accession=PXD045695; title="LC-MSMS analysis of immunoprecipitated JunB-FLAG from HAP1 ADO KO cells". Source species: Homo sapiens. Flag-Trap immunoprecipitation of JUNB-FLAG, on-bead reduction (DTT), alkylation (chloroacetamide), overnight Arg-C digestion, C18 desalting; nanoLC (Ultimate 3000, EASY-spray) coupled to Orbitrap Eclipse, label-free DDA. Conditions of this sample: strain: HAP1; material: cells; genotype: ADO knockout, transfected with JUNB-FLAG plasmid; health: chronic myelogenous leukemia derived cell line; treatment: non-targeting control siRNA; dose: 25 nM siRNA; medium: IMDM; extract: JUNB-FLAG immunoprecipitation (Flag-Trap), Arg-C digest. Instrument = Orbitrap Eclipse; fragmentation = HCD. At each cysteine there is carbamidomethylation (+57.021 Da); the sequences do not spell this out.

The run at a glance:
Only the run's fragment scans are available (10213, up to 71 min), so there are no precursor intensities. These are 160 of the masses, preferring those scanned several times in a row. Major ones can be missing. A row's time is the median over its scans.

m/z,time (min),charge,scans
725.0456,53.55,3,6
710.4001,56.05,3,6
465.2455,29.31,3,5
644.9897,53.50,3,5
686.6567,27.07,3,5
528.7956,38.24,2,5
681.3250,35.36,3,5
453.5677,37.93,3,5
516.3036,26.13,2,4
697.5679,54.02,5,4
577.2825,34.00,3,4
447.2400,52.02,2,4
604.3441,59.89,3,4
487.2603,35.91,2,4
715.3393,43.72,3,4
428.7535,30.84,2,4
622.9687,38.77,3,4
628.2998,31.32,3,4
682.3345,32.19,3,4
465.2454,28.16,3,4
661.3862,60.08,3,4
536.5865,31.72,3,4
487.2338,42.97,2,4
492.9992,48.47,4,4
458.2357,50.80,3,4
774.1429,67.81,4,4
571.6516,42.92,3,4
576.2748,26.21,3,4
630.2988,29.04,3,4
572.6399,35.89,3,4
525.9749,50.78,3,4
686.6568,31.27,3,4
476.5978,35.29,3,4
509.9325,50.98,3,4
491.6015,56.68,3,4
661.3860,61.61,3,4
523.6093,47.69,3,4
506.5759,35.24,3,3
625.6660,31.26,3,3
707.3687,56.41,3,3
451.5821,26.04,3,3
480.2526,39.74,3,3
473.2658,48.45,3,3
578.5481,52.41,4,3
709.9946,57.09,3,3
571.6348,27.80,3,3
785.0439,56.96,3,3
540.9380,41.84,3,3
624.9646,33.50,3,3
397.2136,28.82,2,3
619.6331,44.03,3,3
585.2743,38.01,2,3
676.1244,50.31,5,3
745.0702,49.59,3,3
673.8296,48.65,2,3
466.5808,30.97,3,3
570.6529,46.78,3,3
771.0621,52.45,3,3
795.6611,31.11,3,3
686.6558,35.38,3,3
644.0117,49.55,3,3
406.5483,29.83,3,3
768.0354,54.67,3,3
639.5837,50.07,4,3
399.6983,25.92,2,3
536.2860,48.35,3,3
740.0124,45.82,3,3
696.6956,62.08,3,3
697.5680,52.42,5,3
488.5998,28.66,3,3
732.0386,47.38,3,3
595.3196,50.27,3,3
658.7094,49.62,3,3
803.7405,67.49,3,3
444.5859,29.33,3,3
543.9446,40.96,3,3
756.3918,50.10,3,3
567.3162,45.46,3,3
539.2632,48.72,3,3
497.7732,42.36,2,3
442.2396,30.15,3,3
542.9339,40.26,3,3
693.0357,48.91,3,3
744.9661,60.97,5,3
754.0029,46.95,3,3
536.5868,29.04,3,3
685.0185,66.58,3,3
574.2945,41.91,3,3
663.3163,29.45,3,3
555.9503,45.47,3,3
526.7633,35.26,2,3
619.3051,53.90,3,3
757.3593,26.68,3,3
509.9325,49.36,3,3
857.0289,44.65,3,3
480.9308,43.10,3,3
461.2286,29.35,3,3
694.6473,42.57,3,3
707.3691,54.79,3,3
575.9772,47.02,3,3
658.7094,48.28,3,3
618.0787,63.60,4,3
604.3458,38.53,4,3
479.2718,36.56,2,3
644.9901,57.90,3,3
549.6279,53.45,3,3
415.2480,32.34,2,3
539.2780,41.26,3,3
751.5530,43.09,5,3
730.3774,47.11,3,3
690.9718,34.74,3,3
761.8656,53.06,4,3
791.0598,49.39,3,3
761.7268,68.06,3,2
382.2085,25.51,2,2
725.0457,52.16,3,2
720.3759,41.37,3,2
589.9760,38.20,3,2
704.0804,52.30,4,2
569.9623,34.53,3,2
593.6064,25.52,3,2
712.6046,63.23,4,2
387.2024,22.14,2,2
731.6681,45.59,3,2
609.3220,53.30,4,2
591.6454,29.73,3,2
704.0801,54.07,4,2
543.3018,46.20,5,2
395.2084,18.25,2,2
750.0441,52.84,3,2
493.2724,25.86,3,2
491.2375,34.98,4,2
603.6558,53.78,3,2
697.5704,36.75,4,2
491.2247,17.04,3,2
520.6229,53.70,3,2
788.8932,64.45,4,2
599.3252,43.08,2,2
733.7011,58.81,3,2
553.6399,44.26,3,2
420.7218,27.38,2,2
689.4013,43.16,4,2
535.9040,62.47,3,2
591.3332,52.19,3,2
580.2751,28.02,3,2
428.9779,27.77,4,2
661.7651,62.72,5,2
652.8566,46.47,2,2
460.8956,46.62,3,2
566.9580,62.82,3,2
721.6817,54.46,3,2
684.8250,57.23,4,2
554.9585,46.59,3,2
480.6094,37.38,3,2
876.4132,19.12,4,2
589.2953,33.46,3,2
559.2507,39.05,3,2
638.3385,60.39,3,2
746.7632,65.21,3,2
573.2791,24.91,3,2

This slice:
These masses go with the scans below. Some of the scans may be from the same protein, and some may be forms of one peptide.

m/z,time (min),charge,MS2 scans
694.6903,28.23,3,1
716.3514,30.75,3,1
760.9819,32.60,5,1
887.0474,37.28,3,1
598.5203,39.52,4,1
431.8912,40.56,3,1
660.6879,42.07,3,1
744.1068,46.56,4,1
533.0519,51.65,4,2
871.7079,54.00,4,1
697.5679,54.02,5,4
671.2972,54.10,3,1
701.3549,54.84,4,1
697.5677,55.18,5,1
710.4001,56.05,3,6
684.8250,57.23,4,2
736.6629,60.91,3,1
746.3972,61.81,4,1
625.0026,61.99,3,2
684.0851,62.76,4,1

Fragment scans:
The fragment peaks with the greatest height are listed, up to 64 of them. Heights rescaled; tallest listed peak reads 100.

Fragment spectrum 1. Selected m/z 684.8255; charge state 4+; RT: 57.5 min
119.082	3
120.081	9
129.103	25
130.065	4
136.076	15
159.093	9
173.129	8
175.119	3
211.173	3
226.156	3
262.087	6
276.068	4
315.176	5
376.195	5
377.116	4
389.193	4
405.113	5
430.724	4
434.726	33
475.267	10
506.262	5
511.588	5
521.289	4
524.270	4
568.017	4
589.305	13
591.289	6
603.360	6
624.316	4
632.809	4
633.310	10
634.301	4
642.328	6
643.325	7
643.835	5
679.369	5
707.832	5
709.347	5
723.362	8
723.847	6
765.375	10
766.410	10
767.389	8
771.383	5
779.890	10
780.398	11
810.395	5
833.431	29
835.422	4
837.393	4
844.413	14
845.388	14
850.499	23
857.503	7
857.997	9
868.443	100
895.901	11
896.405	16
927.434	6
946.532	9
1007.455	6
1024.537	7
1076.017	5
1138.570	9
Proposed peptides:
* SIKEMPFITCDEFNGVPSYMKSR, high, 99%
Peak assignments:
120.081: imm. F
136.076: imm. Y
173.129: a(2)
175.119: y(1)
262.087: int(TC)
276.068: int(CD)
377.116: int(TCD)
405.113: int(CDE)
434.726: y(7)^2
521.289: y(4)
589.305: b(5)
643.325: y(11)^2
707.832: y(12)^2
765.375: y(13)^2
771.383: y(6)
833.431: b(7)
845.388: y(14)^2
868.443: y(7)
895.901: y(15)^2
896.405: y(15)^2 13C
1024.537: y(9)
1138.570: y(10)

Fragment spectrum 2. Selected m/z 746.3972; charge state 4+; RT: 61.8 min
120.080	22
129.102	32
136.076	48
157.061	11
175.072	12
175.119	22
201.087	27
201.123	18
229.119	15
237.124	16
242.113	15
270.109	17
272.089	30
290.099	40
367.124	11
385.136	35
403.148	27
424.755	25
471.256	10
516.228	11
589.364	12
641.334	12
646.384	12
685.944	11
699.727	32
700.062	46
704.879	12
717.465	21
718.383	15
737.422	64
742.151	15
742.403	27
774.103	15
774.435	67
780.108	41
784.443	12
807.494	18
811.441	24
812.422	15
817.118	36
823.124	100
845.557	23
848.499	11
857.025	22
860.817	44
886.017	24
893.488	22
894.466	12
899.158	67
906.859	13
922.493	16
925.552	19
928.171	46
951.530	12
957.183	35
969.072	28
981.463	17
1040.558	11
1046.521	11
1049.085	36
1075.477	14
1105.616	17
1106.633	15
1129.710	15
Proposed peptides:
* (+42.01)-ASSDLEQLCSHVNEKIGNIKKTLSLR, high, 99%
Peak assignments:
157.061: int(SS-H2O)
175.072: int(SS)
175.119: y(1)
201.087: b(2)
201.123: int(LS)
229.119: int(DL)
270.109: b(3)-H2O
272.089: int(SSD-H2O)
290.099: int(SSD)
385.136: b(4)-H2O
403.148: b(4)
471.256: int(VNEK)
516.228: b(5)
589.364: y(5)
646.384: y(17)^3
685.944: y(12)^2
699.727: y(18)^3
700.062: y(18)^3 13C
717.465: y(6)
737.422: y(19)^3
742.151: precursor-NH3^4
742.403: precursor-NH3^4 13C
780.108: y(20)^3
807.494: y(14)^2
823.124: y(21)^3
845.557: y(7)
857.025: y(15)^2
860.817: y(22)^3
899.158: y(23)^3
925.552: y(16)^2
928.171: y(24)^3
957.183: y(25)^3
969.072: y(17)^2
1049.085: y(18)^2
1129.710: y(10)

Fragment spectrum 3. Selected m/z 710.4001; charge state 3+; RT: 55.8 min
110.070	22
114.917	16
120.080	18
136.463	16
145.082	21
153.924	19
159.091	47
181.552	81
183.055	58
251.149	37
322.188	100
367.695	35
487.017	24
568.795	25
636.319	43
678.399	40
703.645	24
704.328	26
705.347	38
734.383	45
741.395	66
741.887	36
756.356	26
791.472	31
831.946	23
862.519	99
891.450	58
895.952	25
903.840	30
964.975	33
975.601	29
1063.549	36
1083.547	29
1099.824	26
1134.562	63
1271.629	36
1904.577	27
Proposed peptides:
* LHNKPTFSQTIALLNIYR, fairly high, 90%
Peak assignments:
110.070: imm. H
120.080: imm. F
251.149: b(2)
568.795: b(10)-H2O^2
678.399: y(5)
791.472: y(6)
862.519: y(7)
975.601: y(8)

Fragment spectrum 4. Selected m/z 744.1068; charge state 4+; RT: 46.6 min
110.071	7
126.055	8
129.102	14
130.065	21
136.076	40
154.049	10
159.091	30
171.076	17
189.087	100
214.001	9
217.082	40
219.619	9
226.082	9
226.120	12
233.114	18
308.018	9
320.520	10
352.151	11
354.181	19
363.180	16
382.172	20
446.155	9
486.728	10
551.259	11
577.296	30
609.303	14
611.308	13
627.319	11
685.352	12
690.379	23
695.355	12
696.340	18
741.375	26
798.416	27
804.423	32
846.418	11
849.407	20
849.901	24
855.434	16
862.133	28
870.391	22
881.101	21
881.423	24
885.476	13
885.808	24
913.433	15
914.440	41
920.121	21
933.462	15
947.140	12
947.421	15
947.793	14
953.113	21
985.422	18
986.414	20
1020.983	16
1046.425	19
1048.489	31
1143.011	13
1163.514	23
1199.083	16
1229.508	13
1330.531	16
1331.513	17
Proposed peptides:
* SEPQHPKEKPFMFNLDDENIRTSDV, fairly high, 90%
Peak assignments:
110.071: imm. H
189.087: a(2)
217.082: b(2)
233.114: y(2)
363.180: int(PQH)
577.296: y(5)
690.379: y(6)
804.423: y(7)
849.407: b(14)^2
849.901: b(14)^2 13C
914.440: b(23)^3
933.462: y(8)
1020.983: b(17)^2
1048.489: y(9)
1163.514: y(10)
1199.083: b(20)^2

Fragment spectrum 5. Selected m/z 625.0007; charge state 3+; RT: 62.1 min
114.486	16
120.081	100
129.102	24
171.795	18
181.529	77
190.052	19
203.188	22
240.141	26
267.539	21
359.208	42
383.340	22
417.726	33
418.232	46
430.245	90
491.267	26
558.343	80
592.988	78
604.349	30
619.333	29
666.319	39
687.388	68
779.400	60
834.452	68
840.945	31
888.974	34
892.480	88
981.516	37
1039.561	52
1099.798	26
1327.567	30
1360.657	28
Proposed peptides:
* PPLQDDLLFFEKAPSR, high, 99%
Peak assignments:
120.081: imm. F
359.208: y(3)
417.726: y(7)^2
430.245: y(4)
491.267: y(8)^2
558.343: y(5)
604.349: y(10)^2
619.333: precursor-NH3^3
666.319: b(6)
687.388: y(6)
779.400: b(7)
834.452: y(7)
840.945: b(15)-H2O^2
892.480: b(8)
981.516: y(8)
1039.561: b(9)

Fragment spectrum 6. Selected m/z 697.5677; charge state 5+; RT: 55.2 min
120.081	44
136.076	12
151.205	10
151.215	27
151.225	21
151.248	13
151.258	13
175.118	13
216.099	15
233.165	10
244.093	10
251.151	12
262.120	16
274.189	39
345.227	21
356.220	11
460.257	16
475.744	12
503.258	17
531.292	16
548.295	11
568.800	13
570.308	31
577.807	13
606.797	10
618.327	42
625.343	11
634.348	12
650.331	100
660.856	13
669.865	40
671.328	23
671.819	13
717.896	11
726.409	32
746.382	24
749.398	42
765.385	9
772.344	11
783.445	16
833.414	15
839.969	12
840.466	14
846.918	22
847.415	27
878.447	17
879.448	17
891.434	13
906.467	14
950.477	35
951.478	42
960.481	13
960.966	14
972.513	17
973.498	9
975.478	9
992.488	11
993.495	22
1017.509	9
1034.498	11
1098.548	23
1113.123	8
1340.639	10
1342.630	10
Proposed peptides:
* LHNKPTFSQTIALLNIYRNPQNSSQSADGLR, high, 99%
Peak assignments:
120.081: imm. F
136.076: imm. Y
175.118: y(1)
244.093: int(ADG)
251.151: b(2)
345.227: y(3)
460.257: y(4)
531.292: y(5)
568.800: b(10)-H2O^2
577.807: b(10)^2
618.327: y(6)
625.343: b(11)-H2O^2
634.348: b(11)^2
660.856: b(12)-H2O^2
669.865: b(12)^2
717.896: b(13)-NH3^2
726.409: b(13)^2
746.382: y(7)
765.385: y(14)^2
833.414: y(8)
839.969: b(15)^2
840.466: b(15)^2 13C
846.918: y(15)^2
847.415: y(15)^2 13C
951.478: y(17)-H2O^2
960.481: y(17)^2
1034.498: y(10)
1113.123: b(19)^2

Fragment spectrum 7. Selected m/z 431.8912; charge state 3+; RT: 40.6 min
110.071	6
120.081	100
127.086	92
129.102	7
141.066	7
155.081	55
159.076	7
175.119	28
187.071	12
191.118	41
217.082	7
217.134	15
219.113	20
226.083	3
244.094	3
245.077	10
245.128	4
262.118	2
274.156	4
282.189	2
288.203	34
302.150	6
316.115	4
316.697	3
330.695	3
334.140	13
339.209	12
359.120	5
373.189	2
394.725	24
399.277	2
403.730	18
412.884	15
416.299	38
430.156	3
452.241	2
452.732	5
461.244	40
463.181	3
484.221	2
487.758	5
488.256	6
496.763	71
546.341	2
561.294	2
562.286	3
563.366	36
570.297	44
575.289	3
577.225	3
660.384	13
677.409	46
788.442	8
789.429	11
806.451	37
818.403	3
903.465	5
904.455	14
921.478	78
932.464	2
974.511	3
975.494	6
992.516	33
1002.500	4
Proposed peptides:
* GPFADENFKLR, high, 99%
Peak assignments:
120.081: imm. F
127.086: a(2)
155.081: b(2)
159.076: int(AD-CO)
175.119: y(1)
187.071: int(AD)
191.118: int(FA-CO)
217.082: int(DE-CO)
217.134: int(PF-CO)
219.113: int(FA)
226.083: int(EN-H2O)
244.094: int(EN)
245.077: int(DE)
245.128: int(PF)
262.118: int(NF)
274.156: a(3)
282.189: y(4)^2
288.203: y(2)
302.150: b(3)
316.115: int(ADE)
330.695: y(5)-NH3^2
334.140: int(FAD)
339.209: y(5)^2
359.120: int(DEN)
373.189: b(4)
394.725: y(6)-H2O^2
399.277: y(3)-NH3
403.730: y(6)^2
412.884: y(10)^3
416.299: y(3)
430.156: int(ADEN)
452.241: y(7)-H2O^2
452.732: y(7)-NH3^2
461.244: y(7)^2
463.181: int(FADE)
487.758: y(8)-H2O^2
488.256: y(8)-H2O^2 13C
496.763: y(8)^2
546.341: y(4)-NH3
561.294: y(9)-H2O^2
563.366: y(4)
570.297: y(9)^2
660.384: y(5)-NH3
677.409: y(5)
788.442: y(6)-H2O
789.429: y(6)-NH3
806.451: y(6)
903.465: y(7)-H2O
904.455: y(7)-NH3
921.478: y(7)
974.511: y(8)-H2O
975.494: y(8)-NH3
992.516: y(8)

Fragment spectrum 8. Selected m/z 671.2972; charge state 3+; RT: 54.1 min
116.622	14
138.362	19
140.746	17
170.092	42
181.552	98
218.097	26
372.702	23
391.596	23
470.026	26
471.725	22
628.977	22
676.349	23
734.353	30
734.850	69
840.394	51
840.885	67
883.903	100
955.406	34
Proposed peptides:
* NMSPDLRQDFNMMEQR, fairly high, 90%
Peak assignments:
218.097: a(2)
471.725: b(8)^2
734.353: y(11)^2
840.394: y(13)^2
883.903: y(14)^2
955.406: y(7)

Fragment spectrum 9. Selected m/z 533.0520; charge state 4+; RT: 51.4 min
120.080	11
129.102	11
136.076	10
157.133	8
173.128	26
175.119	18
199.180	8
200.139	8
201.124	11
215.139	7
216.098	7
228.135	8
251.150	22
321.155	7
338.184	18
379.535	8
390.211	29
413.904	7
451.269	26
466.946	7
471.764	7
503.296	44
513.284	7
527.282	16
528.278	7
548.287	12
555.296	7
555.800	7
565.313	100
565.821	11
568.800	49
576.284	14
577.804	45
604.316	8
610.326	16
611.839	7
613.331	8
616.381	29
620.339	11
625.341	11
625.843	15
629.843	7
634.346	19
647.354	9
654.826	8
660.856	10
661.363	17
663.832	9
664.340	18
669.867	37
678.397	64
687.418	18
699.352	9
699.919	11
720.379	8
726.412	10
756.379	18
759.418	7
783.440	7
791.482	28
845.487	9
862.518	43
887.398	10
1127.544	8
Same neutral mass as scan 3, in a different charge state, but 4 min earlier. Recurring here: scan 3's b(2), y(5), y(6) and y(7).
Proposed peptides:
* LHNKPTFSQTIALLNIYR, high, 99%
Peak assignments:
120.080: imm. F
136.076: imm. Y
175.119: y(1)
200.139: int(LN-CO)
215.139: int(TI)
216.098: int(SQ)
228.135: int(LN)
251.150: b(2)
321.155: y(2)-NH3
338.184: y(2)
451.269: y(3)
527.282: b(9)^2
548.287: y(4)-NH3
565.313: y(4)
568.800: b(10)-H2O^2
577.804: b(10)^2
625.341: b(11)-H2O^2
625.843: b(11)-H2O^2 13C
634.346: b(11)^2
660.856: b(12)-H2O^2
669.867: b(12)^2
678.397: y(5)
726.412: b(13)^2
791.482: y(6)
845.487: y(7)-NH3
862.518: y(7)

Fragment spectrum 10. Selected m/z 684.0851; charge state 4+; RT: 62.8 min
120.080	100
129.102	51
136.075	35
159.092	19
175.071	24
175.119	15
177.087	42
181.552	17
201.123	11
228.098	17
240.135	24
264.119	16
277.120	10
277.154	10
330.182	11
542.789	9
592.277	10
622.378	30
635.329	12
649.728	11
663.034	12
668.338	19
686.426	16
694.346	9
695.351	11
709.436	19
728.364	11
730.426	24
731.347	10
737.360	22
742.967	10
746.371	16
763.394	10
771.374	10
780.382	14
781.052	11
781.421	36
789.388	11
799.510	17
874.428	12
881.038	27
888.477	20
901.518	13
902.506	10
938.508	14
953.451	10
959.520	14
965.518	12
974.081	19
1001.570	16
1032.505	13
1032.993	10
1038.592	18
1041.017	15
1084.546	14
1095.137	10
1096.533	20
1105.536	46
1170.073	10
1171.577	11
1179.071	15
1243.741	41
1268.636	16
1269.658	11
Proposed peptides:
* EKMDLTAKELTEEKESAFEFLSSA, fairly high, 90%
Peak assignments:
120.080: imm. F
177.087: y(2)
240.135: b(2)-H2O
264.119: y(3)
694.346: b(18)^3
695.351: b(12)^2
737.360: b(19)^3
771.374: b(7)-H2O
789.388: b(7)
1032.505: b(18)-NH3^2
1041.017: b(18)^2
1096.533: b(19)-H2O^2
1105.536: b(19)^2
1170.073: b(20)-H2O^2
1179.071: b(20)^2

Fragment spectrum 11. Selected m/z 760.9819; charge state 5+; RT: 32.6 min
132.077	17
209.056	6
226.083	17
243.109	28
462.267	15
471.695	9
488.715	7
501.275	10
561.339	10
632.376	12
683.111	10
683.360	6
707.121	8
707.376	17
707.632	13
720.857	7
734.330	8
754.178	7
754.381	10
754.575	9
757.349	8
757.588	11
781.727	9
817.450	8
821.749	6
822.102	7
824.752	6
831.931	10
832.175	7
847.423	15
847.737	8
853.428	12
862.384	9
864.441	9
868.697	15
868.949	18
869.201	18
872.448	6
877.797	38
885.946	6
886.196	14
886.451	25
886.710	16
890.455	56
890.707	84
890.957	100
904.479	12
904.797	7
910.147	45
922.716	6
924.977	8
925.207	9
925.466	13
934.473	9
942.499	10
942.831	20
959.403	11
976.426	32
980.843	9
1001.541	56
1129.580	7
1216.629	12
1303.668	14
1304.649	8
Proposed peptides:
* NQSFGRGDNPPPAPQRVDSIQVHSSQPSGQAVTVSR, high, 99%
Peak assignments:
226.083: b(2)-NH3
243.109: b(2)
462.267: y(4)
488.715: b(9)^2
501.275: y(10)^2
561.339: y(5)
632.376: y(6)
720.857: y(14)^2
757.588: precursor-NH3^5
817.450: y(8)
821.749: y(23)^3
862.384: b(8)
877.797: y(25)^3
890.957: y(17)^2
904.479: y(9)
910.147: y(26)^3
925.466: y(18)-H2O^2
934.473: y(18)^2
942.499: y(27)^3
942.831: y(27)^3 13C
959.403: b(9)-NH3
976.426: b(9)
1001.541: y(10)
1129.580: y(11)
1216.629: y(12)
1303.668: y(13)

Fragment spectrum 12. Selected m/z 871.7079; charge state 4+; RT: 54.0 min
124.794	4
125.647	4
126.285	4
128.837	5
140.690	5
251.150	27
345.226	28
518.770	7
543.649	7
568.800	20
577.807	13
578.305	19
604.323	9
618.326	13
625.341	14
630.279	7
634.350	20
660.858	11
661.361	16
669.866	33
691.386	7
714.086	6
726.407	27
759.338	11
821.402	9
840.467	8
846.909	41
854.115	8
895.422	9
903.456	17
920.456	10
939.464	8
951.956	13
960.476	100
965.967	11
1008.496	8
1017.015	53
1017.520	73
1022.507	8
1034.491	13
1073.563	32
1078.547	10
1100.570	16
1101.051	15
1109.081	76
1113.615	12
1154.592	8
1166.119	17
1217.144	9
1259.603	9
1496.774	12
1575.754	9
Same neutral mass as scan 6, at another charge. Recurring here: that scan's b(11)^2, b(12)^2, b(13)^2, y(3), y(6), y(10), y(15)^2 and y(17)^2.
Proposed peptides:
* LHNKPTFSQTIALLNIYRNPQNSSQSADGLR, fairly high, 90%
Peak assignments:
251.150: b(2)
345.226: y(3)
518.770: b(9)-NH3^2
568.800: b(10)-H2O^2
577.807: b(10)^2
618.326: y(6)
625.341: b(11)-H2O^2
634.350: b(11)^2
660.858: b(12)-H2O^2
661.361: b(12)-NH3^2
669.866: b(12)^2
691.386: b(6)
726.407: b(13)^2
846.909: y(15)^2
903.456: y(16)^2
920.456: y(9)
951.956: y(17)-NH3^2
960.476: y(17)^2
1008.496: y(18)-NH3^2
1017.015: y(18)^2
1017.520: y(18)^2 13C
1034.491: y(10)
1073.563: y(19)^2
1078.547: y(29)^3
1100.570: y(20)-NH3^2
1109.081: y(20)^2
1154.592: b(10)
1217.144: b(21)-NH3^2
1259.603: y(12)

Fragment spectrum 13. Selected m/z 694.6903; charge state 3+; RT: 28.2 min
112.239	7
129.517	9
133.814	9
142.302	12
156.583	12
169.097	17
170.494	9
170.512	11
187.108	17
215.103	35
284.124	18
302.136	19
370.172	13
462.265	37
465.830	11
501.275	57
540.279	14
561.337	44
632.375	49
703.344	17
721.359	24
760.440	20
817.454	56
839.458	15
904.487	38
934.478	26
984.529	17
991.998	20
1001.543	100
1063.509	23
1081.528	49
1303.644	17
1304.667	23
Compared with scan 11, this peptide measures about 1718.82 Da lighter. Shared peaks include scan 11's y(5), y(6), y(8), y(9), y(10), y(10)^2, y(13) and y(18)^2.
Proposed peptides:
* VDSIQVHSSQPSGQAVTVSR, high, 99%
Peak assignments:
187.108: a(2)
215.103: b(2)
284.124: b(3)-H2O
302.136: b(3)
370.172: int(QPSG)
462.265: y(4)
501.275: y(10)^2
540.279: int(PSGQAV)
561.337: y(5)
632.375: y(6)
760.440: y(7)
817.454: y(8)
904.487: y(9)
934.478: y(18)^2
991.998: y(19)^2
1001.543: y(10)
1063.509: b(10)-H2O
1081.528: b(10)
1303.644: y(13)

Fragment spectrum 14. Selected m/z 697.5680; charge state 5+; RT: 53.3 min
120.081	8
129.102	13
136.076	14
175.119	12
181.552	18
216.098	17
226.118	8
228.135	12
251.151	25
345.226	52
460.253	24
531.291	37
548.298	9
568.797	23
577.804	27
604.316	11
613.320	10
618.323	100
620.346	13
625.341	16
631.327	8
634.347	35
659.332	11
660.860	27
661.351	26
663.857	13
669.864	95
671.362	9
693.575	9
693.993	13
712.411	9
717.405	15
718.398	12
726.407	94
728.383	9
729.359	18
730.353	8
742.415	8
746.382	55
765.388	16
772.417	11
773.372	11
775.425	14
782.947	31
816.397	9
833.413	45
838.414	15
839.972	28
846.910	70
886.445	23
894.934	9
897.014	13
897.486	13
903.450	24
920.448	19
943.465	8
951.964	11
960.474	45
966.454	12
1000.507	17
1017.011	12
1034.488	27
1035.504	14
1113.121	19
The same neutral mass as scan 12, in a different charge state. Shared peaks include scan 12's y(3), y(6), y(9), y(10), y(15)^2, y(16)^2, y(17)^2 and y(18)^2.
Proposed peptides:
* LHNKPTFSQTIALLNIYRNPQNSSQSADGLR, high, 99%
Peak assignments:
120.081: imm. F
136.076: imm. Y
175.119: y(1)
216.098: int(SQ)
226.118: int(PQ)
228.135: int(LN)
251.151: b(2)
345.226: y(3)
460.253: y(4)
531.291: y(5)
568.797: b(10)-H2O^2
577.804: b(10)^2
618.323: y(6)
625.341: b(11)-H2O^2
634.347: b(11)^2
660.860: b(12)-H2O^2
661.351: b(12)-NH3^2
669.864: b(12)^2
717.405: b(13)-H2O^2
726.407: b(13)^2
729.359: y(7)-NH3
742.415: b(19)^3
746.382: y(7)
782.947: b(14)^2
833.413: y(8)
839.972: b(15)^2
846.910: y(15)^2
894.934: y(16)-NH3^2
903.450: y(16)^2
920.448: y(9)
951.964: y(17)-NH3^2
960.474: y(17)^2
1017.011: y(18)^2
1034.488: y(10)
1113.121: b(19)^2

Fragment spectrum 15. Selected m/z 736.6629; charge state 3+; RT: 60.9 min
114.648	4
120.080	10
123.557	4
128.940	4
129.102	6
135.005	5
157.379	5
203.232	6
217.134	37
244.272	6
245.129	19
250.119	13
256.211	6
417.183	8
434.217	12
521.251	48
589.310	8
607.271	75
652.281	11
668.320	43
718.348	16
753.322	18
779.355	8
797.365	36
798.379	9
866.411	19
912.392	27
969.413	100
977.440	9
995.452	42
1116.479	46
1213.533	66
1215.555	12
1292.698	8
Proposed peptides:
* NYKMDTLEPFGDEFSGMAR, high, 99%
Peak assignments:
120.080: imm. F
217.134: int(PF-CO)
245.129: int(PF)
250.119: a(2)
434.217: y(4)
521.251: y(5)
607.271: y(11)^2
652.281: b(5)
668.320: y(6)
753.322: b(6)
779.355: y(7)-H2O
797.365: y(7)
866.411: b(7)
912.392: y(8)
969.413: y(9)
977.440: b(8)-H2O
995.452: b(8)
1116.479: y(10)
1213.533: y(11)

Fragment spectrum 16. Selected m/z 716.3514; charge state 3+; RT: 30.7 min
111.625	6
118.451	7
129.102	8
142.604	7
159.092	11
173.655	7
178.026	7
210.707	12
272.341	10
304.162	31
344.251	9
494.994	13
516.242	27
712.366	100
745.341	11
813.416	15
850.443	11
Proposed peptides:
* FKEQKSPDSTWTPVPDER, low, 60%
Peak assignments:
159.092: imm. W
304.162: y(2)
516.242: y(4)
712.366: y(6)
813.416: y(7)

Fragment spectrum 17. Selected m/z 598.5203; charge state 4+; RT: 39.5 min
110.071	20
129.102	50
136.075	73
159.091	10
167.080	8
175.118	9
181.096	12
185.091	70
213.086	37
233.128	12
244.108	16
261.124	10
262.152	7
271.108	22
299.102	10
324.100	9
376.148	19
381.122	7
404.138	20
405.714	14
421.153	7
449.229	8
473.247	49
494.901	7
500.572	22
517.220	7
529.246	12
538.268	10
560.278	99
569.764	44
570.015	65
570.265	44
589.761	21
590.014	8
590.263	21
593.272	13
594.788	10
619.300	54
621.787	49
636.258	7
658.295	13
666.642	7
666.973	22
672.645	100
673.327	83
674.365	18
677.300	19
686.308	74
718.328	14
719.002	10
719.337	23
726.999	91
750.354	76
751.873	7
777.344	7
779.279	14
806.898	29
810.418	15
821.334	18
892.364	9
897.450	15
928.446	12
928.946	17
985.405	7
Proposed peptides:
* DPYCGWIKEGGACSHLSPNSR, high, 99%
Peak assignments:
110.071: imm. H
136.075: imm. Y
159.091: imm. W
175.118: y(1)
185.091: a(2)
213.086: b(2)
233.128: int(PY-CO)
244.108: int(GW)
261.124: int(PY)
262.152: y(2)
324.100: int(YC)
376.148: b(3)
381.122: int(YCG)
404.138: int(CGW)
405.714: y(7)^2
421.153: int(PYC)
449.229: y(8)^2
473.247: y(4)
500.572: y(14)^3
517.220: int(CGWI)
529.246: y(9)^2
538.268: y(15)^3
560.278: y(5)
569.764: y(20)^4
570.015: y(20)^4 13C
570.265: y(20)^4 13C2
593.272: y(11)^2
619.300: y(17)^3
621.787: y(12)^2
672.645: y(18)^3
677.300: y(13)-H2O^2
686.308: y(13)^2
726.999: y(19)^3
750.354: y(14)^2
779.279: b(6)
806.898: y(15)^2
810.418: y(7)
892.364: b(7)
897.450: y(8)
928.446: y(17)^2
928.946: y(17)^2 13C

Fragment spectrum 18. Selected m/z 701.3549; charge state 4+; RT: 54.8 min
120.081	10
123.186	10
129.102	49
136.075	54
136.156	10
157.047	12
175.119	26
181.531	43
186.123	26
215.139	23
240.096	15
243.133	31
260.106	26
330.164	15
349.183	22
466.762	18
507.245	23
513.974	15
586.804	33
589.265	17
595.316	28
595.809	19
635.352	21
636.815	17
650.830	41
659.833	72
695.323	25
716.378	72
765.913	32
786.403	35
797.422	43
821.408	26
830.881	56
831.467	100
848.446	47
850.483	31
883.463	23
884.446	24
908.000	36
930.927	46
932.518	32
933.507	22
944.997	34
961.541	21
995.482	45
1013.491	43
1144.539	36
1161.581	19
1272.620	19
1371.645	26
Proposed peptides:
* SSVSHSVLSEMQVIEQETPVSAKSSR, high, 99%
Peak assignments:
175.119: y(1)
215.139: int(IE-CO)
243.133: int(IE)
260.106: int(MQ)
330.164: int(LSE)
349.183: y(3)
466.762: y(9)^2
507.245: b(10)^2
586.804: y(11)-NH3^2
595.316: y(11)^2
635.352: y(6)
650.830: y(12)-H2O^2
659.833: y(12)^2
716.378: y(13)^2
765.913: y(14)^2
797.422: b(8)
831.467: y(8)
884.446: b(9)
932.518: y(9)
995.482: b(10)-H2O
1013.491: b(10)
1144.539: b(11)
1371.645: b(13)

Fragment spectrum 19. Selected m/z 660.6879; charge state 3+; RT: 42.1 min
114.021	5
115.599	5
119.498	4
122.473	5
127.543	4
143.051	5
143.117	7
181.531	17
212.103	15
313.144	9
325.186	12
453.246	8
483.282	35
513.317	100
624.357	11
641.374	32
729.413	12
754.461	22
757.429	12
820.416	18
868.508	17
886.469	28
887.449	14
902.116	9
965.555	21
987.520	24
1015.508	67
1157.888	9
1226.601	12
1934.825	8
Proposed peptides:
* GIERSTLEEPNLQPLQR, fairly high, 90%
Peak assignments:
143.117: a(2)
212.103: int(PN)
325.186: int(PNL)
453.246: int(PNLQ)
483.282: y(8)^2
513.317: y(4)
624.357: y(5)-NH3
641.374: y(5)
754.461: y(6)
757.429: b(7)
868.508: y(7)
886.469: b(8)
965.555: y(8)
987.520: a(9)
1015.508: b(9)
1226.601: b(11)

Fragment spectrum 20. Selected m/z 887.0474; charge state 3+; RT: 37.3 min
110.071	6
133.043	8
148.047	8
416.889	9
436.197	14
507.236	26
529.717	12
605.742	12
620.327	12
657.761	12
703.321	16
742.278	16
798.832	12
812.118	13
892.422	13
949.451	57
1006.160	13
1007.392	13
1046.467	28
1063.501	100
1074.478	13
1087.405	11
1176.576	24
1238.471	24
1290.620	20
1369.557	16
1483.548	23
Proposed peptides:
* SCREGICGSCAMNINGGNTLACTR, fairly high, 90%
Peak assignments:
133.043: imm. C(cam)
436.197: y(3)
507.236: y(4)
620.327: y(5)
703.321: b(6)
742.278: b(13)^2
798.832: b(14)^2
892.422: y(8)
949.451: y(9)
1007.392: b(9)
1046.467: y(10)-NH3
1063.501: y(10)
1176.576: y(11)
1238.471: b(11)
1290.620: y(12)
1483.548: b(13)

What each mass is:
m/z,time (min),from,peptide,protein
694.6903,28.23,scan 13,VDSIQVHSSQPSGQAVTVSR,SEMA6A
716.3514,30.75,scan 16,FKEQKSPDSTWTPVPDER (uncertain),"SEMA6A, if the peptide is right"
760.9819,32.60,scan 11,NQSFGRGDNPPPAPQRVDSIQVHSSQPSGQAVTVSR,SEMA6A
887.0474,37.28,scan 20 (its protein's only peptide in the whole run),SCREGICGSCAMNINGGNTLACTR,SDHB (rests on one peptide)
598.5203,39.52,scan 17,DPYCGWIKEGGACSHLSPNSR,SEMA6A
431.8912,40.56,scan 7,GPFADENFKLR,PPIH
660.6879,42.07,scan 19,GIERSTLEEPNLQPLQR,CCDC80
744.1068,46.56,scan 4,SEPQHPKEKPFMFNLDDENIRTSDV,PLEKHA2
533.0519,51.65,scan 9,LHNKPTFSQTIALLNIYR,U2AF1
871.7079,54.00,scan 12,LHNKPTFSQTIALLNIYRNPQNSSQSADGLR,U2AF1
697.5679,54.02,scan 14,LHNKPTFSQTIALLNIYRNPQNSSQSADGLR,U2AF1
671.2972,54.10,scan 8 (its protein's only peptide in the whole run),NMSPDLRQDFNMMEQR,ADD3 (rests on one peptide)
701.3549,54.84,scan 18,SSVSHSVLSEMQVIEQETPVSAKSSR,ARFGAP2
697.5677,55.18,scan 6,LHNKPTFSQTIALLNIYRNPQNSSQSADGLR,U2AF1
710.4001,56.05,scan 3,LHNKPTFSQTIALLNIYR,U2AF1
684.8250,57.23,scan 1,SIKEMPFITCDEFNGVPSYMKSR,SKA1
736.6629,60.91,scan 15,NYKMDTLEPFGDEFSGMAR,SEMA6A
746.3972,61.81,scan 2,(+42.01)-ASSDLEQLCSHVNEKIGNIKKTLSLR,SKA1
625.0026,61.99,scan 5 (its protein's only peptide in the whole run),PPLQDDLLFFEKAPSR,MTFR1 (rests on one peptide)
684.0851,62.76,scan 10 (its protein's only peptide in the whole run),EKMDLTAKELTEEKESAFEFLSSA,MDH1 (rests on one peptide)

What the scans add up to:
- Scans 1 and 2: 2 peptides of SKA complex subunit 1 (SKA1, Q96BD8). These scans cover residues 2-27 and 133-155 of its 255 residues.
- Scans 3, 6, 9, 12 and 14: 2 peptides of Splicing factor U2AF 35 kDa subunit (U2AF1, Q01081). These scans cover residues 36-66 of its 240 residues.
- Scans 11, 13, 15 and 17: 4 peptides of Semaphorin-6A (SEMA6A, Q9H2E6). These scans cover residues 146-164, 530-550 and 950-985 of its 1030 residues. Scan 16 may belong here too.